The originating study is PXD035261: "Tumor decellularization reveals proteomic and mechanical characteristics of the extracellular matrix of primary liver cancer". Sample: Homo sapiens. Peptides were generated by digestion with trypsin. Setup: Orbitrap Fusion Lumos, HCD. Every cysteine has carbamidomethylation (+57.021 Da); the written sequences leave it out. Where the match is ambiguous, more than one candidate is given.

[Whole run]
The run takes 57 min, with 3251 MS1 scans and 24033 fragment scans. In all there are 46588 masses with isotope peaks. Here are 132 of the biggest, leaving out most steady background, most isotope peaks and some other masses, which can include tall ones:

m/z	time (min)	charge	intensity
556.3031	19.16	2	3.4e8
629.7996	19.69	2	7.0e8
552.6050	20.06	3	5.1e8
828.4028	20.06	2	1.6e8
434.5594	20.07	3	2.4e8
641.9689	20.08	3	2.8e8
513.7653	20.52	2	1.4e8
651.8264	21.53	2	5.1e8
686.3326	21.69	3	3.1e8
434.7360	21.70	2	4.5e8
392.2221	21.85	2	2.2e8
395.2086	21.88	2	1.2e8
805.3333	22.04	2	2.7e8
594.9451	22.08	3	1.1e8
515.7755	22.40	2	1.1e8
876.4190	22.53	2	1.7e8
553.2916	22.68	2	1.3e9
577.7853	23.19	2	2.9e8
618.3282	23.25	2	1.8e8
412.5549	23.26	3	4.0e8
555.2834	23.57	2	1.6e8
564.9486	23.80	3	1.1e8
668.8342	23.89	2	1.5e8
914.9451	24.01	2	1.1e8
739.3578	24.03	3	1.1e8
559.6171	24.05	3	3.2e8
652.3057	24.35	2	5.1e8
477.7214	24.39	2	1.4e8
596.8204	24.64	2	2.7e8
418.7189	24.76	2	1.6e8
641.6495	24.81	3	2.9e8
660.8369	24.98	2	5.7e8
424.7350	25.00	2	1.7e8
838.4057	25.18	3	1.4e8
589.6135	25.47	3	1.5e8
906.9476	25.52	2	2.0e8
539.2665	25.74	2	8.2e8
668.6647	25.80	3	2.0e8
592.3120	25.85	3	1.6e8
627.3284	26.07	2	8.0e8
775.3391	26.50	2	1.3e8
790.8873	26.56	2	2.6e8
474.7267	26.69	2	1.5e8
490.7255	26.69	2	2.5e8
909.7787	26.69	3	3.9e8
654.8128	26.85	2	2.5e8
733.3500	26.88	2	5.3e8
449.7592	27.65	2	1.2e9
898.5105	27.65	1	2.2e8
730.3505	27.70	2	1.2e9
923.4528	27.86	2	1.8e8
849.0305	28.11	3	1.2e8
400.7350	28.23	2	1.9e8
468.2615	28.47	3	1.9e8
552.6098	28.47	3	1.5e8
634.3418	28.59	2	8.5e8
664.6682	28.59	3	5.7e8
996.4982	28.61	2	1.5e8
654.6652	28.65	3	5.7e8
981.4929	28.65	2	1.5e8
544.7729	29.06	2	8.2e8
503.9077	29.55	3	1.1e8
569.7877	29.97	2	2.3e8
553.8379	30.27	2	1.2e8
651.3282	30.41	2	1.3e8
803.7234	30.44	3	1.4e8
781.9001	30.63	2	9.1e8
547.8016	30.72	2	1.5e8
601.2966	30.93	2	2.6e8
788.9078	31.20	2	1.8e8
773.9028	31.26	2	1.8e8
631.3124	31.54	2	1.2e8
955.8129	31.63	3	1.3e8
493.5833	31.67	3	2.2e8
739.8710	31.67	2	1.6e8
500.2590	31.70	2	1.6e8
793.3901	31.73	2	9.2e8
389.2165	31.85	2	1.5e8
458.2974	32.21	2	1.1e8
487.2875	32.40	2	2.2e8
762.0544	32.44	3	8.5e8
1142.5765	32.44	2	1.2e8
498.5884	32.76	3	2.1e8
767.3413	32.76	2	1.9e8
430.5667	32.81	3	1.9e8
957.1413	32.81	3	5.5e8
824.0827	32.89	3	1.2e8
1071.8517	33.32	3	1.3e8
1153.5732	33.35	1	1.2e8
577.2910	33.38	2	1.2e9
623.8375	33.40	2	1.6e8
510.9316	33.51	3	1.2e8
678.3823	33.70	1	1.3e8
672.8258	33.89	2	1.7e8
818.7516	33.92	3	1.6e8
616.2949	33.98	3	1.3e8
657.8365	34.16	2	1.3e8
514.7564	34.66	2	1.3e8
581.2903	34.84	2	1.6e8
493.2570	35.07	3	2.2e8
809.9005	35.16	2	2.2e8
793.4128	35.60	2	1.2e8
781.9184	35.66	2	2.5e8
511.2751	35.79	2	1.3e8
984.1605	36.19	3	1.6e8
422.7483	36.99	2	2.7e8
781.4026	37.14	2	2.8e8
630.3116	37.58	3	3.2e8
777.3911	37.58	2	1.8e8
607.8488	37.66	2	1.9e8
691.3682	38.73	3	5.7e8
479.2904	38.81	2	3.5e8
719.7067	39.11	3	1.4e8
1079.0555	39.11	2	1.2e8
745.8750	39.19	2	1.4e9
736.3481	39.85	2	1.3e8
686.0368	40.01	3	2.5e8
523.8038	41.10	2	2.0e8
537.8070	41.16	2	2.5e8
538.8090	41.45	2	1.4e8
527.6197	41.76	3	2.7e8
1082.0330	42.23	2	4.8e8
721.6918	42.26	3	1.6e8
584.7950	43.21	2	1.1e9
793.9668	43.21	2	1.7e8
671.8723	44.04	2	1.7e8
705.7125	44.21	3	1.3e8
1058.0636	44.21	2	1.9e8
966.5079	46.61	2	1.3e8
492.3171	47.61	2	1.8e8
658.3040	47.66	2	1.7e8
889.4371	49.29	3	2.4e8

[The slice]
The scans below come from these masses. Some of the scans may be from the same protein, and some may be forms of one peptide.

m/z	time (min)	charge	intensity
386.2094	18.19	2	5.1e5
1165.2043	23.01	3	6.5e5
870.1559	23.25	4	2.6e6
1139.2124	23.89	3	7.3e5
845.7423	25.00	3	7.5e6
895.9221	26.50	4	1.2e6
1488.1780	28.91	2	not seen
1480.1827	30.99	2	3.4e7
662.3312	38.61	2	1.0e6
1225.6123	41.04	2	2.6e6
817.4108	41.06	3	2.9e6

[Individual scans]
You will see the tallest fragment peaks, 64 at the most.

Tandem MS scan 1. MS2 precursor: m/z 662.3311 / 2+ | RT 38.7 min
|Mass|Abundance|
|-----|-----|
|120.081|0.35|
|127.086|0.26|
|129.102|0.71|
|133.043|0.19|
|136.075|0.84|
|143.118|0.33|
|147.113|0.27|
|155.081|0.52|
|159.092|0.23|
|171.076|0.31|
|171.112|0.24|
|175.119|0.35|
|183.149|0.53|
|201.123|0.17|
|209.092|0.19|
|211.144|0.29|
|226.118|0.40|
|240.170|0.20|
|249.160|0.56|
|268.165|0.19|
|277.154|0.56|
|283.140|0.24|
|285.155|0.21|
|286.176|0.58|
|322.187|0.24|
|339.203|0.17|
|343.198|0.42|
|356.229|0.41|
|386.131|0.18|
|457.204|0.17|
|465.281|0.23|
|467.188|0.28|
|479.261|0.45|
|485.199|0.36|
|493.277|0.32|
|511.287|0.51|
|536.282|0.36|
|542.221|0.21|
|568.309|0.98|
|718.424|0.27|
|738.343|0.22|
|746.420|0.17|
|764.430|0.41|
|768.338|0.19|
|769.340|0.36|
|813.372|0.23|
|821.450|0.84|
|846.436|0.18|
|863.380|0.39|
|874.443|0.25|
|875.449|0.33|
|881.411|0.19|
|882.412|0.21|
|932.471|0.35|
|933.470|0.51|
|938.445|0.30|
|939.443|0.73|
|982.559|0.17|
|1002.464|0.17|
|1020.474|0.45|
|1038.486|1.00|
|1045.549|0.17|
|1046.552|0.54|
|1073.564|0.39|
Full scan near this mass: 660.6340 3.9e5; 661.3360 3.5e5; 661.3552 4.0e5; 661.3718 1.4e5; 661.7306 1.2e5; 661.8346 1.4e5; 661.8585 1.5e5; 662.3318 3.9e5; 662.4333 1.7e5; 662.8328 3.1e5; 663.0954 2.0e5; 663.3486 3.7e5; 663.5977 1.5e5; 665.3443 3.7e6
Candidate: GSDGSVGPVGPAGPIG [0.90]
Source protein: Collagen alpha-2(I) chain (COL1A2, P08123)
What each peak is:
171.112: y2-H2O
226.118: internal GPA
268.165: y3-H2O
283.140: internal GPAG
286.176: y3
339.203: internal AGPI
343.198: y4
386.131: b5-H2O
479.261: internal PVGPAG
485.199: b6-H2O
511.287: y6
542.221: b7-H2O
568.309: y7
738.343: b9-H2O
764.430: y9
813.372: b10
821.450: y10
1020.474: b13-H2O
1038.486: b13

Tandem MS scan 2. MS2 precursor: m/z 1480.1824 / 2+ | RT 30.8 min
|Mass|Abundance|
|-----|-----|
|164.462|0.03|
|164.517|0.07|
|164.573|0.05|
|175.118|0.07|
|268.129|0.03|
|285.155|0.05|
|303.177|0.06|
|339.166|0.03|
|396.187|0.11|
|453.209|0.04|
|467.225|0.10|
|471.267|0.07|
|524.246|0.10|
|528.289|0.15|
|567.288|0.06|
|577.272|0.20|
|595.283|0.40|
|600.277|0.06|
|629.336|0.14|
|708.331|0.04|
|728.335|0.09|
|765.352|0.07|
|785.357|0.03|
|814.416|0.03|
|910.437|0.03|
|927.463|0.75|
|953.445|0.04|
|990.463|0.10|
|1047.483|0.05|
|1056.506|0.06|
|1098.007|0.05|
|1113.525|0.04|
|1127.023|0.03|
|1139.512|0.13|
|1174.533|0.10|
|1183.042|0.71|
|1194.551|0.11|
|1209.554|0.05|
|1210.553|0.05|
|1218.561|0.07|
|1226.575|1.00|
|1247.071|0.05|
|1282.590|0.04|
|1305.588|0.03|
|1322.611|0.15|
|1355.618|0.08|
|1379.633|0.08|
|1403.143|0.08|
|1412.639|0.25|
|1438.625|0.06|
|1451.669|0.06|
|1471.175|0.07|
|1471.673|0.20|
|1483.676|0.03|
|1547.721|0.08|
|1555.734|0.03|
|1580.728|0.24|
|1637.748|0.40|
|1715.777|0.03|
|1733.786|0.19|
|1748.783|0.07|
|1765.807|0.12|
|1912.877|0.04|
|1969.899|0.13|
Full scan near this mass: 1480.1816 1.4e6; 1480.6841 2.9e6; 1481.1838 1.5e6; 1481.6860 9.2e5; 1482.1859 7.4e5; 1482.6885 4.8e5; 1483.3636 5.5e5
Candidate: GPP[+15.9949]GAAGAP[+15.9949]GPQGFQGPAGEP[+15.9949]GEP[+15.9949]GQTGPAGAR [0.75]
Source protein: Collagen alpha-2(I) chain (COL1A2, P08123), if the peptide is right
What each peak is:
175.118: y1
268.129: b3
303.177: y3
339.166: internal PP[+15.9949]GA
396.187: b5
453.209: internal P[+15.9949]GPQG
467.225: b6
471.267: y5
524.246: b7
528.289: y6
567.288: a8
577.272: b8-H2O
595.283: b8
600.277: internal P[+15.9949]GPQGF
629.336: y7
708.331: b9
765.352: b10
814.416: y9
910.437: y10-NH3
927.463: y10
990.463: b12
1047.483: b13
1056.506: y11
1098.007: y23²⁺
1113.525: y12
1174.533: y25-NH3²⁺
1183.042: y25²⁺
1194.551: b14
1209.554: y13-NH3
1210.553: y13-NH3 iso1
1218.561: y26²⁺
1226.575: y13
1247.071: y27²⁺
1282.590: y28²⁺
1305.588: b15-NH3
1322.611: b15
1355.618: y14
1379.633: b16
1403.143: y31²⁺
1412.639: y15
1451.669: y32²⁺
1471.175: prec-H2O²⁺
1471.673: prec-NH3²⁺
1483.676: y16
1547.721: b18
1580.728: y17
1637.748: y18
1715.777: b20-H2O
1733.786: b20
1748.783: y19-NH3
1765.807: y19
1912.877: y20
1969.899: y21

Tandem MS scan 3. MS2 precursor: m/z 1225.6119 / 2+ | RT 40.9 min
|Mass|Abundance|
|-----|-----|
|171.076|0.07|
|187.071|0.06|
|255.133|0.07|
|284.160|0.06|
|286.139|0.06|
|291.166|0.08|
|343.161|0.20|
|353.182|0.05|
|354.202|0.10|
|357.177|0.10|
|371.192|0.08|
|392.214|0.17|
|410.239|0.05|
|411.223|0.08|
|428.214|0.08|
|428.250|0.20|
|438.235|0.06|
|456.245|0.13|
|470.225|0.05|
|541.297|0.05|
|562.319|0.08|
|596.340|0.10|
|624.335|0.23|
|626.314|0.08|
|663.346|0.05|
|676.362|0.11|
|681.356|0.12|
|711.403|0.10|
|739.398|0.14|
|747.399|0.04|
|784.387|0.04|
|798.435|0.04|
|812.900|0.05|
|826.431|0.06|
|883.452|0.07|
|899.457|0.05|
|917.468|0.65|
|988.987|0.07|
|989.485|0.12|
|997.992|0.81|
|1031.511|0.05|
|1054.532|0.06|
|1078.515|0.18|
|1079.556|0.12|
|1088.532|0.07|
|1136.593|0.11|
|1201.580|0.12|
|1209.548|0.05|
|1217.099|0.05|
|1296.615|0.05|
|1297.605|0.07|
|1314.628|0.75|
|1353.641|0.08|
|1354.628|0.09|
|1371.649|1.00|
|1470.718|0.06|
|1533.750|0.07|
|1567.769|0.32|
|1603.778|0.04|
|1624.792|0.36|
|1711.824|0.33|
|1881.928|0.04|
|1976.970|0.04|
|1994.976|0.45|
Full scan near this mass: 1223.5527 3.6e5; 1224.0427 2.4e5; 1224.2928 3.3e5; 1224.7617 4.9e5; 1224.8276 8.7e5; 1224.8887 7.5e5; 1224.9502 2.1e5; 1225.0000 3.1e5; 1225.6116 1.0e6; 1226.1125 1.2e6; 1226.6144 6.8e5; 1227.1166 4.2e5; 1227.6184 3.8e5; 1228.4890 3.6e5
Candidate: unassigned

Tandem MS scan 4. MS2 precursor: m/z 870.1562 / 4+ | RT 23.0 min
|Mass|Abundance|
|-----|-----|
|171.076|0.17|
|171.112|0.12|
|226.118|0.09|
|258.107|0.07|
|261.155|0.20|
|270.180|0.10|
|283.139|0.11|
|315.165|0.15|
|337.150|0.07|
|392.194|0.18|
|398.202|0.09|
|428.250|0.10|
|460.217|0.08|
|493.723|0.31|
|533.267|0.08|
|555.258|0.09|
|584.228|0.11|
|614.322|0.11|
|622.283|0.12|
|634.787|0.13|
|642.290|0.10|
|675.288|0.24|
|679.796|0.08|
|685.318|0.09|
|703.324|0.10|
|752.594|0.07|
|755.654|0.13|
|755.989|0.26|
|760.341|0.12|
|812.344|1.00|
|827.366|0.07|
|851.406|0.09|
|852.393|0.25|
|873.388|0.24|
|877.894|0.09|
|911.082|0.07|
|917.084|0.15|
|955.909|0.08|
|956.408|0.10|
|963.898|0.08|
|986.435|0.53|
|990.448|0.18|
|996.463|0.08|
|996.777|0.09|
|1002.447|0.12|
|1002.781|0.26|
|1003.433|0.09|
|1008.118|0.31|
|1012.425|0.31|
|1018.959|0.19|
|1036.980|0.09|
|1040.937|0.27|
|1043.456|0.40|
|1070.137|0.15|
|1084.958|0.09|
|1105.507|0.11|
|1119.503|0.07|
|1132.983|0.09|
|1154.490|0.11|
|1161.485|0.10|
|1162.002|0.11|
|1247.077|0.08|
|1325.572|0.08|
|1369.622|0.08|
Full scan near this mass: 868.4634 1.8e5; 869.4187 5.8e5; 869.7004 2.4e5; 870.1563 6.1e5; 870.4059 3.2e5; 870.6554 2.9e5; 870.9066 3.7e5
Candidate: GLVGEP[+15.9949]GPAGSKGESGNKGEP[+15.9949]GSAGPQGP[+15.9949]P[+15.9949]GPSGEEGK [0.35]
Source protein: Collagen alpha-2(I) chain (COL1A2, P08123), if the peptide is right
What each peak is:
171.112: b2
226.118: internal GPA
258.107: internal P[+15.9949]GS
270.180: b3
283.139: internal GPQ
315.165: y3-H2O
493.723: y10²⁺
634.787: y13²⁺
685.318: y7-H2O
703.324: y7
760.341: y8
827.366: y18²⁺
873.388: y9
986.435: y10
1008.118: y33³⁺
1043.456: y11
1070.137: y35³⁺
1105.507: b25²⁺
1154.490: y12-NH3

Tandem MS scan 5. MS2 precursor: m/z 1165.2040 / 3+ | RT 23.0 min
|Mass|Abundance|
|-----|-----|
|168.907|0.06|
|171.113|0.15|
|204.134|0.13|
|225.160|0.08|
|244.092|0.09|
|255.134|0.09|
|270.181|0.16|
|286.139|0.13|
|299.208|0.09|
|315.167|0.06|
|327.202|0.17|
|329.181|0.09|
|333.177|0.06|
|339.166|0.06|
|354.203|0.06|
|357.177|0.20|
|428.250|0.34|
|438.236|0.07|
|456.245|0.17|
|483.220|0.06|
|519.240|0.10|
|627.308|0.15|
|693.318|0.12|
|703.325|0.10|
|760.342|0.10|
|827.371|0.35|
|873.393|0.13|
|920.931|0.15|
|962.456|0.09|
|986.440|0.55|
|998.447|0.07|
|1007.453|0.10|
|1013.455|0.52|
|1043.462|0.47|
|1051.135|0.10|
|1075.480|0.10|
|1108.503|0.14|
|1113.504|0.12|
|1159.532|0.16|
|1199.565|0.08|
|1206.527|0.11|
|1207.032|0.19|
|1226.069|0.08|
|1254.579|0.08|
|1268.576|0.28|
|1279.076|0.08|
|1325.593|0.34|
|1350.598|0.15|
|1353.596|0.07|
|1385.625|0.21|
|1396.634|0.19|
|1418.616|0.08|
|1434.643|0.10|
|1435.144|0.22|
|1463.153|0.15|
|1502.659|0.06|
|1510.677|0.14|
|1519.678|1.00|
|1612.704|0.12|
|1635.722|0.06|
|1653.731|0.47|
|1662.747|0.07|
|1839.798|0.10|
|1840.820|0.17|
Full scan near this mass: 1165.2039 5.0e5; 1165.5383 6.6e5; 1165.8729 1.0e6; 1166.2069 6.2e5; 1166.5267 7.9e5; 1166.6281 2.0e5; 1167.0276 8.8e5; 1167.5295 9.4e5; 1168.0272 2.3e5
Candidate: GLVGEP[+15.9949]GP[+15.9949]AGSKGESGNKGEP[+15.9949]GSAGPQGP[+15.9949]P[+15.9949]GPSGEEGK [0.70]
Source protein: Collagen alpha-2(I) chain (COL1A2, P08123), if the peptide is right
What each peak is:
171.113: b2
204.134: y2
270.181: b3
286.139: internal VGE
299.208: a4
315.167: y3-H2O
327.202: b4
333.177: y3
428.250: a5
438.236: b5-H2O
456.245: b5
483.220: internal P[+15.9949]GSAGP
519.240: y5
703.325: y7
760.342: y8
827.371: y18²⁺
873.393: y9
920.931: b20²⁺
986.440: y10
1043.462: y11
1075.480: y35³⁺
1108.503: y36³⁺
1159.532: prec-NH3³⁺
1206.527: y26²⁺
1207.032: y26²⁺ iso1
1226.069: b27²⁺
1254.579: b28²⁺
1268.576: y13
1325.593: y14
1396.634: y15
1434.643: y31²⁺
1435.144: y31²⁺ iso1
1463.153: y32²⁺
1510.677: y33-H2O²⁺
1519.678: y33²⁺
1612.704: y35²⁺
1635.722: y18-H2O
1653.731: y18
1839.798: y20

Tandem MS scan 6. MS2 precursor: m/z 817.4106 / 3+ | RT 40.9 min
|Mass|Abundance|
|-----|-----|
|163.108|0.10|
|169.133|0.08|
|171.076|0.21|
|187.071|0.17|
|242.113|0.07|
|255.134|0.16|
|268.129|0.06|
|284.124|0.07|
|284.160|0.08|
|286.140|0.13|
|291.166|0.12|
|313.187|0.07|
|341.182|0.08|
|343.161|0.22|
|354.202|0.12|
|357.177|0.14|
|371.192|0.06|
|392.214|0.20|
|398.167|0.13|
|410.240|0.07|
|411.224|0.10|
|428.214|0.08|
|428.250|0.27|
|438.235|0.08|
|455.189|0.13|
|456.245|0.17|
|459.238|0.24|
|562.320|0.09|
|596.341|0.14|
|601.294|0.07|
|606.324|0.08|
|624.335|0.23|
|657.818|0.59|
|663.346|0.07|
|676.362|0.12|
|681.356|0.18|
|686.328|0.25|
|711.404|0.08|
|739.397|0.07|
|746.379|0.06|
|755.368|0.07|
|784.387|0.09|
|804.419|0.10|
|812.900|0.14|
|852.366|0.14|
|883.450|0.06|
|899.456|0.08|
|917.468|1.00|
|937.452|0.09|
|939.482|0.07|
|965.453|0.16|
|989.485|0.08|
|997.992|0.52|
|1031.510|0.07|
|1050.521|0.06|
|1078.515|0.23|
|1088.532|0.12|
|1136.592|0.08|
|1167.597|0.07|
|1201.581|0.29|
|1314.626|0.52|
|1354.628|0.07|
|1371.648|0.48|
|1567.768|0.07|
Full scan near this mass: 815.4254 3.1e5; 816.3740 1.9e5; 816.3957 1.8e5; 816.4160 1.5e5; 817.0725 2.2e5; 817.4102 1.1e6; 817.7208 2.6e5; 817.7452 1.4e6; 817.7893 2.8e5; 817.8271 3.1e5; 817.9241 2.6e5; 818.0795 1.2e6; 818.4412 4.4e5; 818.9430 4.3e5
Candidate: no confident match

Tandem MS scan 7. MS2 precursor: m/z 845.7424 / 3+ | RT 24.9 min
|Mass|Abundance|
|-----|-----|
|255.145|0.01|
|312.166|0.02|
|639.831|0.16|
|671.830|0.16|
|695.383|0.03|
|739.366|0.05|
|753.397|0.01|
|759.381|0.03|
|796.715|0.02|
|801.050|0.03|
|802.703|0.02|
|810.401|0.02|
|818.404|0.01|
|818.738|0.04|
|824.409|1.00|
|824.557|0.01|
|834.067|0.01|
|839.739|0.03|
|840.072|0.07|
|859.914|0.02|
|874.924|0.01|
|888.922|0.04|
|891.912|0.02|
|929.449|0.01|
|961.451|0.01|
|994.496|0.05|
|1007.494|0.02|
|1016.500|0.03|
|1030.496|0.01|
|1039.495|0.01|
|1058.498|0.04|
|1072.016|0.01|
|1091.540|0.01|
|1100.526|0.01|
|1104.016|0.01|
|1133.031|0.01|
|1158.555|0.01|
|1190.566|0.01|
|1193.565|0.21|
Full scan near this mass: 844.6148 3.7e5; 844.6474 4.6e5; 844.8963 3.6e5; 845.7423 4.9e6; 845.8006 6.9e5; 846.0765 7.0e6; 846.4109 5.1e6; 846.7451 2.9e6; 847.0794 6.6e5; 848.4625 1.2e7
Candidate: GASGPAGVRGPNGDAGRP[+15.9949]GEP[+15.9949]GLM[+15.9949]GPR [0.35]
Source protein: Collagen alpha-2(I) chain (COL1A2, P08123), if the peptide is right
What each peak is:
255.145: y2-NH3
312.166: y3-NH3
639.831: y13-CH4SO²⁺
671.830: y13²⁺
695.383: y7-CH4SO
739.366: b17²⁺
753.397: b9
759.381: y7
824.409: prec-CH4SO³⁺
839.739: prec-H2O³⁺
840.072: prec-NH3³⁺
859.914: y18-CH4SO²⁺
888.922: b20²⁺
891.912: y18²⁺
961.451: y19-NH3²⁺
994.496: y10-CH4SO
1030.496: b23²⁺
1039.495: y21-NH3²⁺
1058.498: y10
1104.016: b24²⁺
1193.565: b14

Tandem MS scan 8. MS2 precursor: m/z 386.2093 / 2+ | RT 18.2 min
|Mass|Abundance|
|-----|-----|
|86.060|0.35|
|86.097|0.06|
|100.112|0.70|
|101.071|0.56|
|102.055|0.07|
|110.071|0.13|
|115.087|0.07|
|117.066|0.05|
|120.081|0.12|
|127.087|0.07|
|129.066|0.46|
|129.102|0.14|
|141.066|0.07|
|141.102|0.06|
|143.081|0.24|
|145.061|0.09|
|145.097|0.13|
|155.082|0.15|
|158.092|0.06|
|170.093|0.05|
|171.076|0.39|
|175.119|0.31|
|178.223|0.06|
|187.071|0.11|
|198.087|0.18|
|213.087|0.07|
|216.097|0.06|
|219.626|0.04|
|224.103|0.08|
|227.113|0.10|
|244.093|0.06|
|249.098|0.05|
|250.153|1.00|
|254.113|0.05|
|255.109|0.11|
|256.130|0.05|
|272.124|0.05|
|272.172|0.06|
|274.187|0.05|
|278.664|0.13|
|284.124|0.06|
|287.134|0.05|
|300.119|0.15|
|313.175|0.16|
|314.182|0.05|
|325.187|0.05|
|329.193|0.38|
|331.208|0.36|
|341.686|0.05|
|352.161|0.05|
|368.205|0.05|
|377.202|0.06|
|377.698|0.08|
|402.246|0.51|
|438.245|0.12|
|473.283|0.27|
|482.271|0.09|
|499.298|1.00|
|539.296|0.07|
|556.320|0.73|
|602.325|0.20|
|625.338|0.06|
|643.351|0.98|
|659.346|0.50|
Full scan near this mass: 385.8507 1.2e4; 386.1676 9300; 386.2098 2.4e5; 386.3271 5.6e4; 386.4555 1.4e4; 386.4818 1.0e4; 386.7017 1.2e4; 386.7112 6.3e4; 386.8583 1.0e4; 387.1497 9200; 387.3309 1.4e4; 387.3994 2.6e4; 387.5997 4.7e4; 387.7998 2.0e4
Candidate: GASGPAGVR [0.99]
Source protein: Collagen alpha-2(I) chain (COL1A2, P08123)
What each peak is:
101.071: a2
117.066: internal SG-CO
127.087: internal GP-CO
129.066: b2
145.061: internal SG
155.082: internal GP
158.092: y1-NH3
175.119: y1
198.087: b3-H2O
216.097: b3
250.153: y5²⁺
255.109: b4-H2O
274.187: y2
278.664: y6²⁺
313.175: y7-H2O²⁺
314.182: y3-NH3
325.187: internal PAGV
331.208: y3
352.161: b5-H2O
377.202: prec-H2O²⁺
377.698: prec-NH3²⁺
402.246: y4
482.271: y5-NH3
499.298: y5
539.296: y6-NH3
556.320: y6
625.338: y7-H2O
643.351: y7

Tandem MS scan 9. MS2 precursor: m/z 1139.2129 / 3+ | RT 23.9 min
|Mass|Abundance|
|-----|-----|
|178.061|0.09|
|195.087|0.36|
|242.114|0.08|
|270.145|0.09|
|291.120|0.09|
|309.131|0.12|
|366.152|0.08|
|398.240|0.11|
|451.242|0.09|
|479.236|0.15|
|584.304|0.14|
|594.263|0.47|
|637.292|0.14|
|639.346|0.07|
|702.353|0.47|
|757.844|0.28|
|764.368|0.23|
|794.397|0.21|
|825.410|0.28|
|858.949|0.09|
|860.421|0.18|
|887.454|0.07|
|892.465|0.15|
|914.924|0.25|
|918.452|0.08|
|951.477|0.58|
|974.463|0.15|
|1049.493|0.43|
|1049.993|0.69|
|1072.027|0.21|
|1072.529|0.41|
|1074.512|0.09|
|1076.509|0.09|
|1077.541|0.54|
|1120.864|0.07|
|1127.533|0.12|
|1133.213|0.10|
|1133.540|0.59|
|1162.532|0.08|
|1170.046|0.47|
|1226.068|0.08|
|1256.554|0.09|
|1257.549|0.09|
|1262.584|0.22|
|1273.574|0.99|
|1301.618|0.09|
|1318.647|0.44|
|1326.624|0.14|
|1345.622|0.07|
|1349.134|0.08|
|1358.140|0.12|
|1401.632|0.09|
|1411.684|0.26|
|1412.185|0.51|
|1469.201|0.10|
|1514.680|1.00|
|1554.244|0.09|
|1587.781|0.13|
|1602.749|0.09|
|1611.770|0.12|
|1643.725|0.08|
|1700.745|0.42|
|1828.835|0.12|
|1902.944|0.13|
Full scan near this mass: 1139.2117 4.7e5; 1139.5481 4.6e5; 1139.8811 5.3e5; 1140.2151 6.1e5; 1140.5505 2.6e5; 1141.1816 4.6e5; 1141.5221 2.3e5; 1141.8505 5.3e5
Candidate: GHNGLDGLKGQP[+15.9949]GAP[+15.9949]GVKGEP[+15.9949]GAP[+15.9949]GENGTP[+15.9949]GQTGAR [0.70]
Source protein: Collagen alpha-2(I) chain (COL1A2, P08123), if the peptide is right
What each peak is:
195.087: b2
242.114: internal QP[+15.9949]
270.145: internal P[+15.9949]GV
291.120: b3-H2O
309.131: b3
366.152: b4
398.240: internal P[+15.9949]GVK
451.242: a5
479.236: b5
584.304: internal P[+15.9949]GVKGE
594.263: b6
637.292: y13²⁺
702.353: y7
757.844: y16²⁺
764.368: b8
794.397: b17²⁺
860.421: y9
892.465: b9
914.924: y19²⁺
951.477: b20²⁺
974.463: y10
1049.493: y22²⁺
1049.993: y22²⁺ iso1
1072.027: b23²⁺
1072.529: b23²⁺ iso1
1074.512: y34³⁺
1077.541: b11
1133.213: prec-H2O³⁺
1133.540: prec-NH3³⁺
1170.046: y25²⁺
1256.554: y13-NH3
1257.549: y13-NH3 iso1
1262.584: y27²⁺
1273.574: y13
1301.618: b14-NH3
1318.647: b14
1326.624: y28²⁺
1349.134: b29-NH3²⁺
1401.632: y15
1411.684: y30²⁺
1412.185: y30²⁺ iso1
1469.201: y31²⁺
1514.680: y16
1554.244: y33²⁺
1587.781: b17
1602.749: y34-NH3²⁺
1643.725: y17
1700.745: y18
1828.835: y19

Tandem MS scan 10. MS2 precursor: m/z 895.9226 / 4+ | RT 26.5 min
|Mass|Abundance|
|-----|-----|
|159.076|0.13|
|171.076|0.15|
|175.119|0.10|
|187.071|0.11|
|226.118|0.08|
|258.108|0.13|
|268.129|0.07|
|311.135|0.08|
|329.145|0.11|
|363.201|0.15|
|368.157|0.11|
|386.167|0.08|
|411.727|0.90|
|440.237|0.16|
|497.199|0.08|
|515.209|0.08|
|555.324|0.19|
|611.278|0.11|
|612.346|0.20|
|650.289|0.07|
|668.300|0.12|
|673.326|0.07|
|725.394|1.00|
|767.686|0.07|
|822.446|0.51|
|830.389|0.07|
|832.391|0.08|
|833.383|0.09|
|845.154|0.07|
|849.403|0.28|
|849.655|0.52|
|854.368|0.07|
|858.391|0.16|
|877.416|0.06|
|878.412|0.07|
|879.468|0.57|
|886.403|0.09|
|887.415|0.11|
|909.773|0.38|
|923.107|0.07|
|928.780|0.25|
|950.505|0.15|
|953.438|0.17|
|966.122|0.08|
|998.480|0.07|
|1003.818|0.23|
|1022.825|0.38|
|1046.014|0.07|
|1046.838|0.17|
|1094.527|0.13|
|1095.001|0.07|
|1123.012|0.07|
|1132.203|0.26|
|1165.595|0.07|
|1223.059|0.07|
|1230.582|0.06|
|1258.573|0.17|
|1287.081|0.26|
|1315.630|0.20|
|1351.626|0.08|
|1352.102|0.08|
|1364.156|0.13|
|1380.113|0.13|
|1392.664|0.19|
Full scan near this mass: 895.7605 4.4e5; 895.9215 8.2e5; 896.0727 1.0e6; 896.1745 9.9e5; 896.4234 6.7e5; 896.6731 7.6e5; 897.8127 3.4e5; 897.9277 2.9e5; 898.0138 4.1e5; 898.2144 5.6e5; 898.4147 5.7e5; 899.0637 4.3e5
Candidate: GEP[+15.9949]GSAGPQGPP[+15.9949]GPSGEEGKRGPNGEAGSAGPP[+15.9949]GPP[+15.9949]GLR [0.35]
Source protein: Collagen alpha-2(I) chain (COL1A2, P08123), if the peptide is right
What each peak is:
159.076: a2
171.076: internal P[+15.9949]G
175.119: y1
187.071: b2
226.118: internal PQ
258.108: internal P[+15.9949]GS
268.129: internal GPP[+15.9949]
329.145: internal P[+15.9949]GSA
363.201: y7²⁺
386.167: internal P[+15.9949]GSAG
411.727: y8²⁺
440.237: y9²⁺
497.199: b6-H2O
515.209: b6
555.324: y5
612.346: y6
725.394: y7
822.446: y8
849.403: y37⁴⁺
849.655: y37⁴⁺ iso1
854.368: b10
877.416: y28³⁺
879.468: y9
909.773: y29³⁺
928.780: y30³⁺
950.505: y10
1003.818: y32³⁺
1022.825: y33³⁺
1094.527: y36³⁺
1132.203: y37³⁺
1165.595: y13
1315.630: y28²⁺
1364.156: y29²⁺
1380.113: b31²⁺
1392.664: y30²⁺

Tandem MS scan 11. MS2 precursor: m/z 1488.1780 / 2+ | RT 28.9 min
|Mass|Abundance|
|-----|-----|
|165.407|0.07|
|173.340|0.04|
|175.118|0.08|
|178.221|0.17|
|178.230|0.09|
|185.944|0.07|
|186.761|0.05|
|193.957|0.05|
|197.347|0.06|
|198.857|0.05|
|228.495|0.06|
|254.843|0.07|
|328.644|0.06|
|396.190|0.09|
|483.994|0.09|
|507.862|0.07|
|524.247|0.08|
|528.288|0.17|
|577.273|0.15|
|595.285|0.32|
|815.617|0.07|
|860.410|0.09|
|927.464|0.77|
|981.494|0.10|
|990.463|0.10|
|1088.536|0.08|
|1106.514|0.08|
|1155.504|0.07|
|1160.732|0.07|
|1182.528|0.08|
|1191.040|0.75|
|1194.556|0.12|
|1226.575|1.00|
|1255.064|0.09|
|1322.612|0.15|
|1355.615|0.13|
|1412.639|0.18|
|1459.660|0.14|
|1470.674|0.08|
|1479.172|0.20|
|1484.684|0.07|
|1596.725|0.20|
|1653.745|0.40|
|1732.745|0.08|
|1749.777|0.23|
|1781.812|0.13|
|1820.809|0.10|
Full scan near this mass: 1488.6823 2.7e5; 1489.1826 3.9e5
Candidate: GPP[+15.9949]GAAGAP[+15.9949]GPQGFQGP[+15.9949]AGEP[+15.9949]GEP[+15.9949]GQTGPAGAR [0.35]
Source protein: Collagen alpha-2(I) chain (COL1A2, P08123), if the peptide is right
What each peak is:
175.118: y1
396.190: b5
524.247: b7
528.288: y6
577.273: b8-H2O
595.285: b8
927.464: y10
990.463: b12
1182.528: y25-NH3²⁺
1191.040: y25²⁺
1194.556: b14
1226.575: y13
1255.064: y27²⁺
1322.612: b15
1355.615: y14
1412.639: y15
1459.660: y32²⁺
1479.172: prec-H2O²⁺
1596.725: y17
1653.745: y18
1732.745: b20-NH3
1749.777: b20
1781.812: y19

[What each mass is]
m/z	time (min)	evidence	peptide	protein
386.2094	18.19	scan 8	GASGPAGVR	COL1A2
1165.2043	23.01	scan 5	GLVGEP[+15.9949]GP[+15.9949]AGSKGESGNKGEP[+15.9949]GSAGPQGP[+15.9949]P[+15.9949]GPSGEEGK (uncertain)	COL1A2, if the peptide is right
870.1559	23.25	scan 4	GLVGEP[+15.9949]GPAGSKGESGNKGEP[+15.9949]GSAGPQGP[+15.9949]P[+15.9949]GPSGEEGK (only a guess)	COL1A2, if the peptide is right
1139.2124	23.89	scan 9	GHNGLDGLKGQP[+15.9949]GAP[+15.9949]GVKGEP[+15.9949]GAP[+15.9949]GENGTP[+15.9949]GQTGAR (uncertain)	COL1A2, if the peptide is right
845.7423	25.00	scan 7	GASGPAGVRGPNGDAGRP[+15.9949]GEP[+15.9949]GLM[+15.9949]GPR (only a guess)	COL1A2, if the peptide is right
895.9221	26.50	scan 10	GEP[+15.9949]GSAGPQGPP[+15.9949]GPSGEEGKRGPNGEAGSAGPP[+15.9949]GPP[+15.9949]GLR (only a guess)	COL1A2, if the peptide is right
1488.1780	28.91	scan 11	GPP[+15.9949]GAAGAP[+15.9949]GPQGFQGP[+15.9949]AGEP[+15.9949]GEP[+15.9949]GQTGPAGAR (only a guess)	COL1A2, if the peptide is right
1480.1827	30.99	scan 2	GPP[+15.9949]GAAGAP[+15.9949]GPQGFQGPAGEP[+15.9949]GEP[+15.9949]GQTGPAGAR (uncertain)	COL1A2, if the peptide is right
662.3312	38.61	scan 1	GSDGSVGPVGPAGPIG	COL1A2
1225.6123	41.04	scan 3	unknown	-
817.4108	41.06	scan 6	unknown	-

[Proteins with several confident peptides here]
- Scans 1 and 8: 2 peptides of Collagen alpha-2(I) chain (COL1A2, P08123). These scans cover residues 235-250 and 424-432 of its 1366 residues. Scans 2, 4, 5, 7, 9, 10 and 11 may belong here too.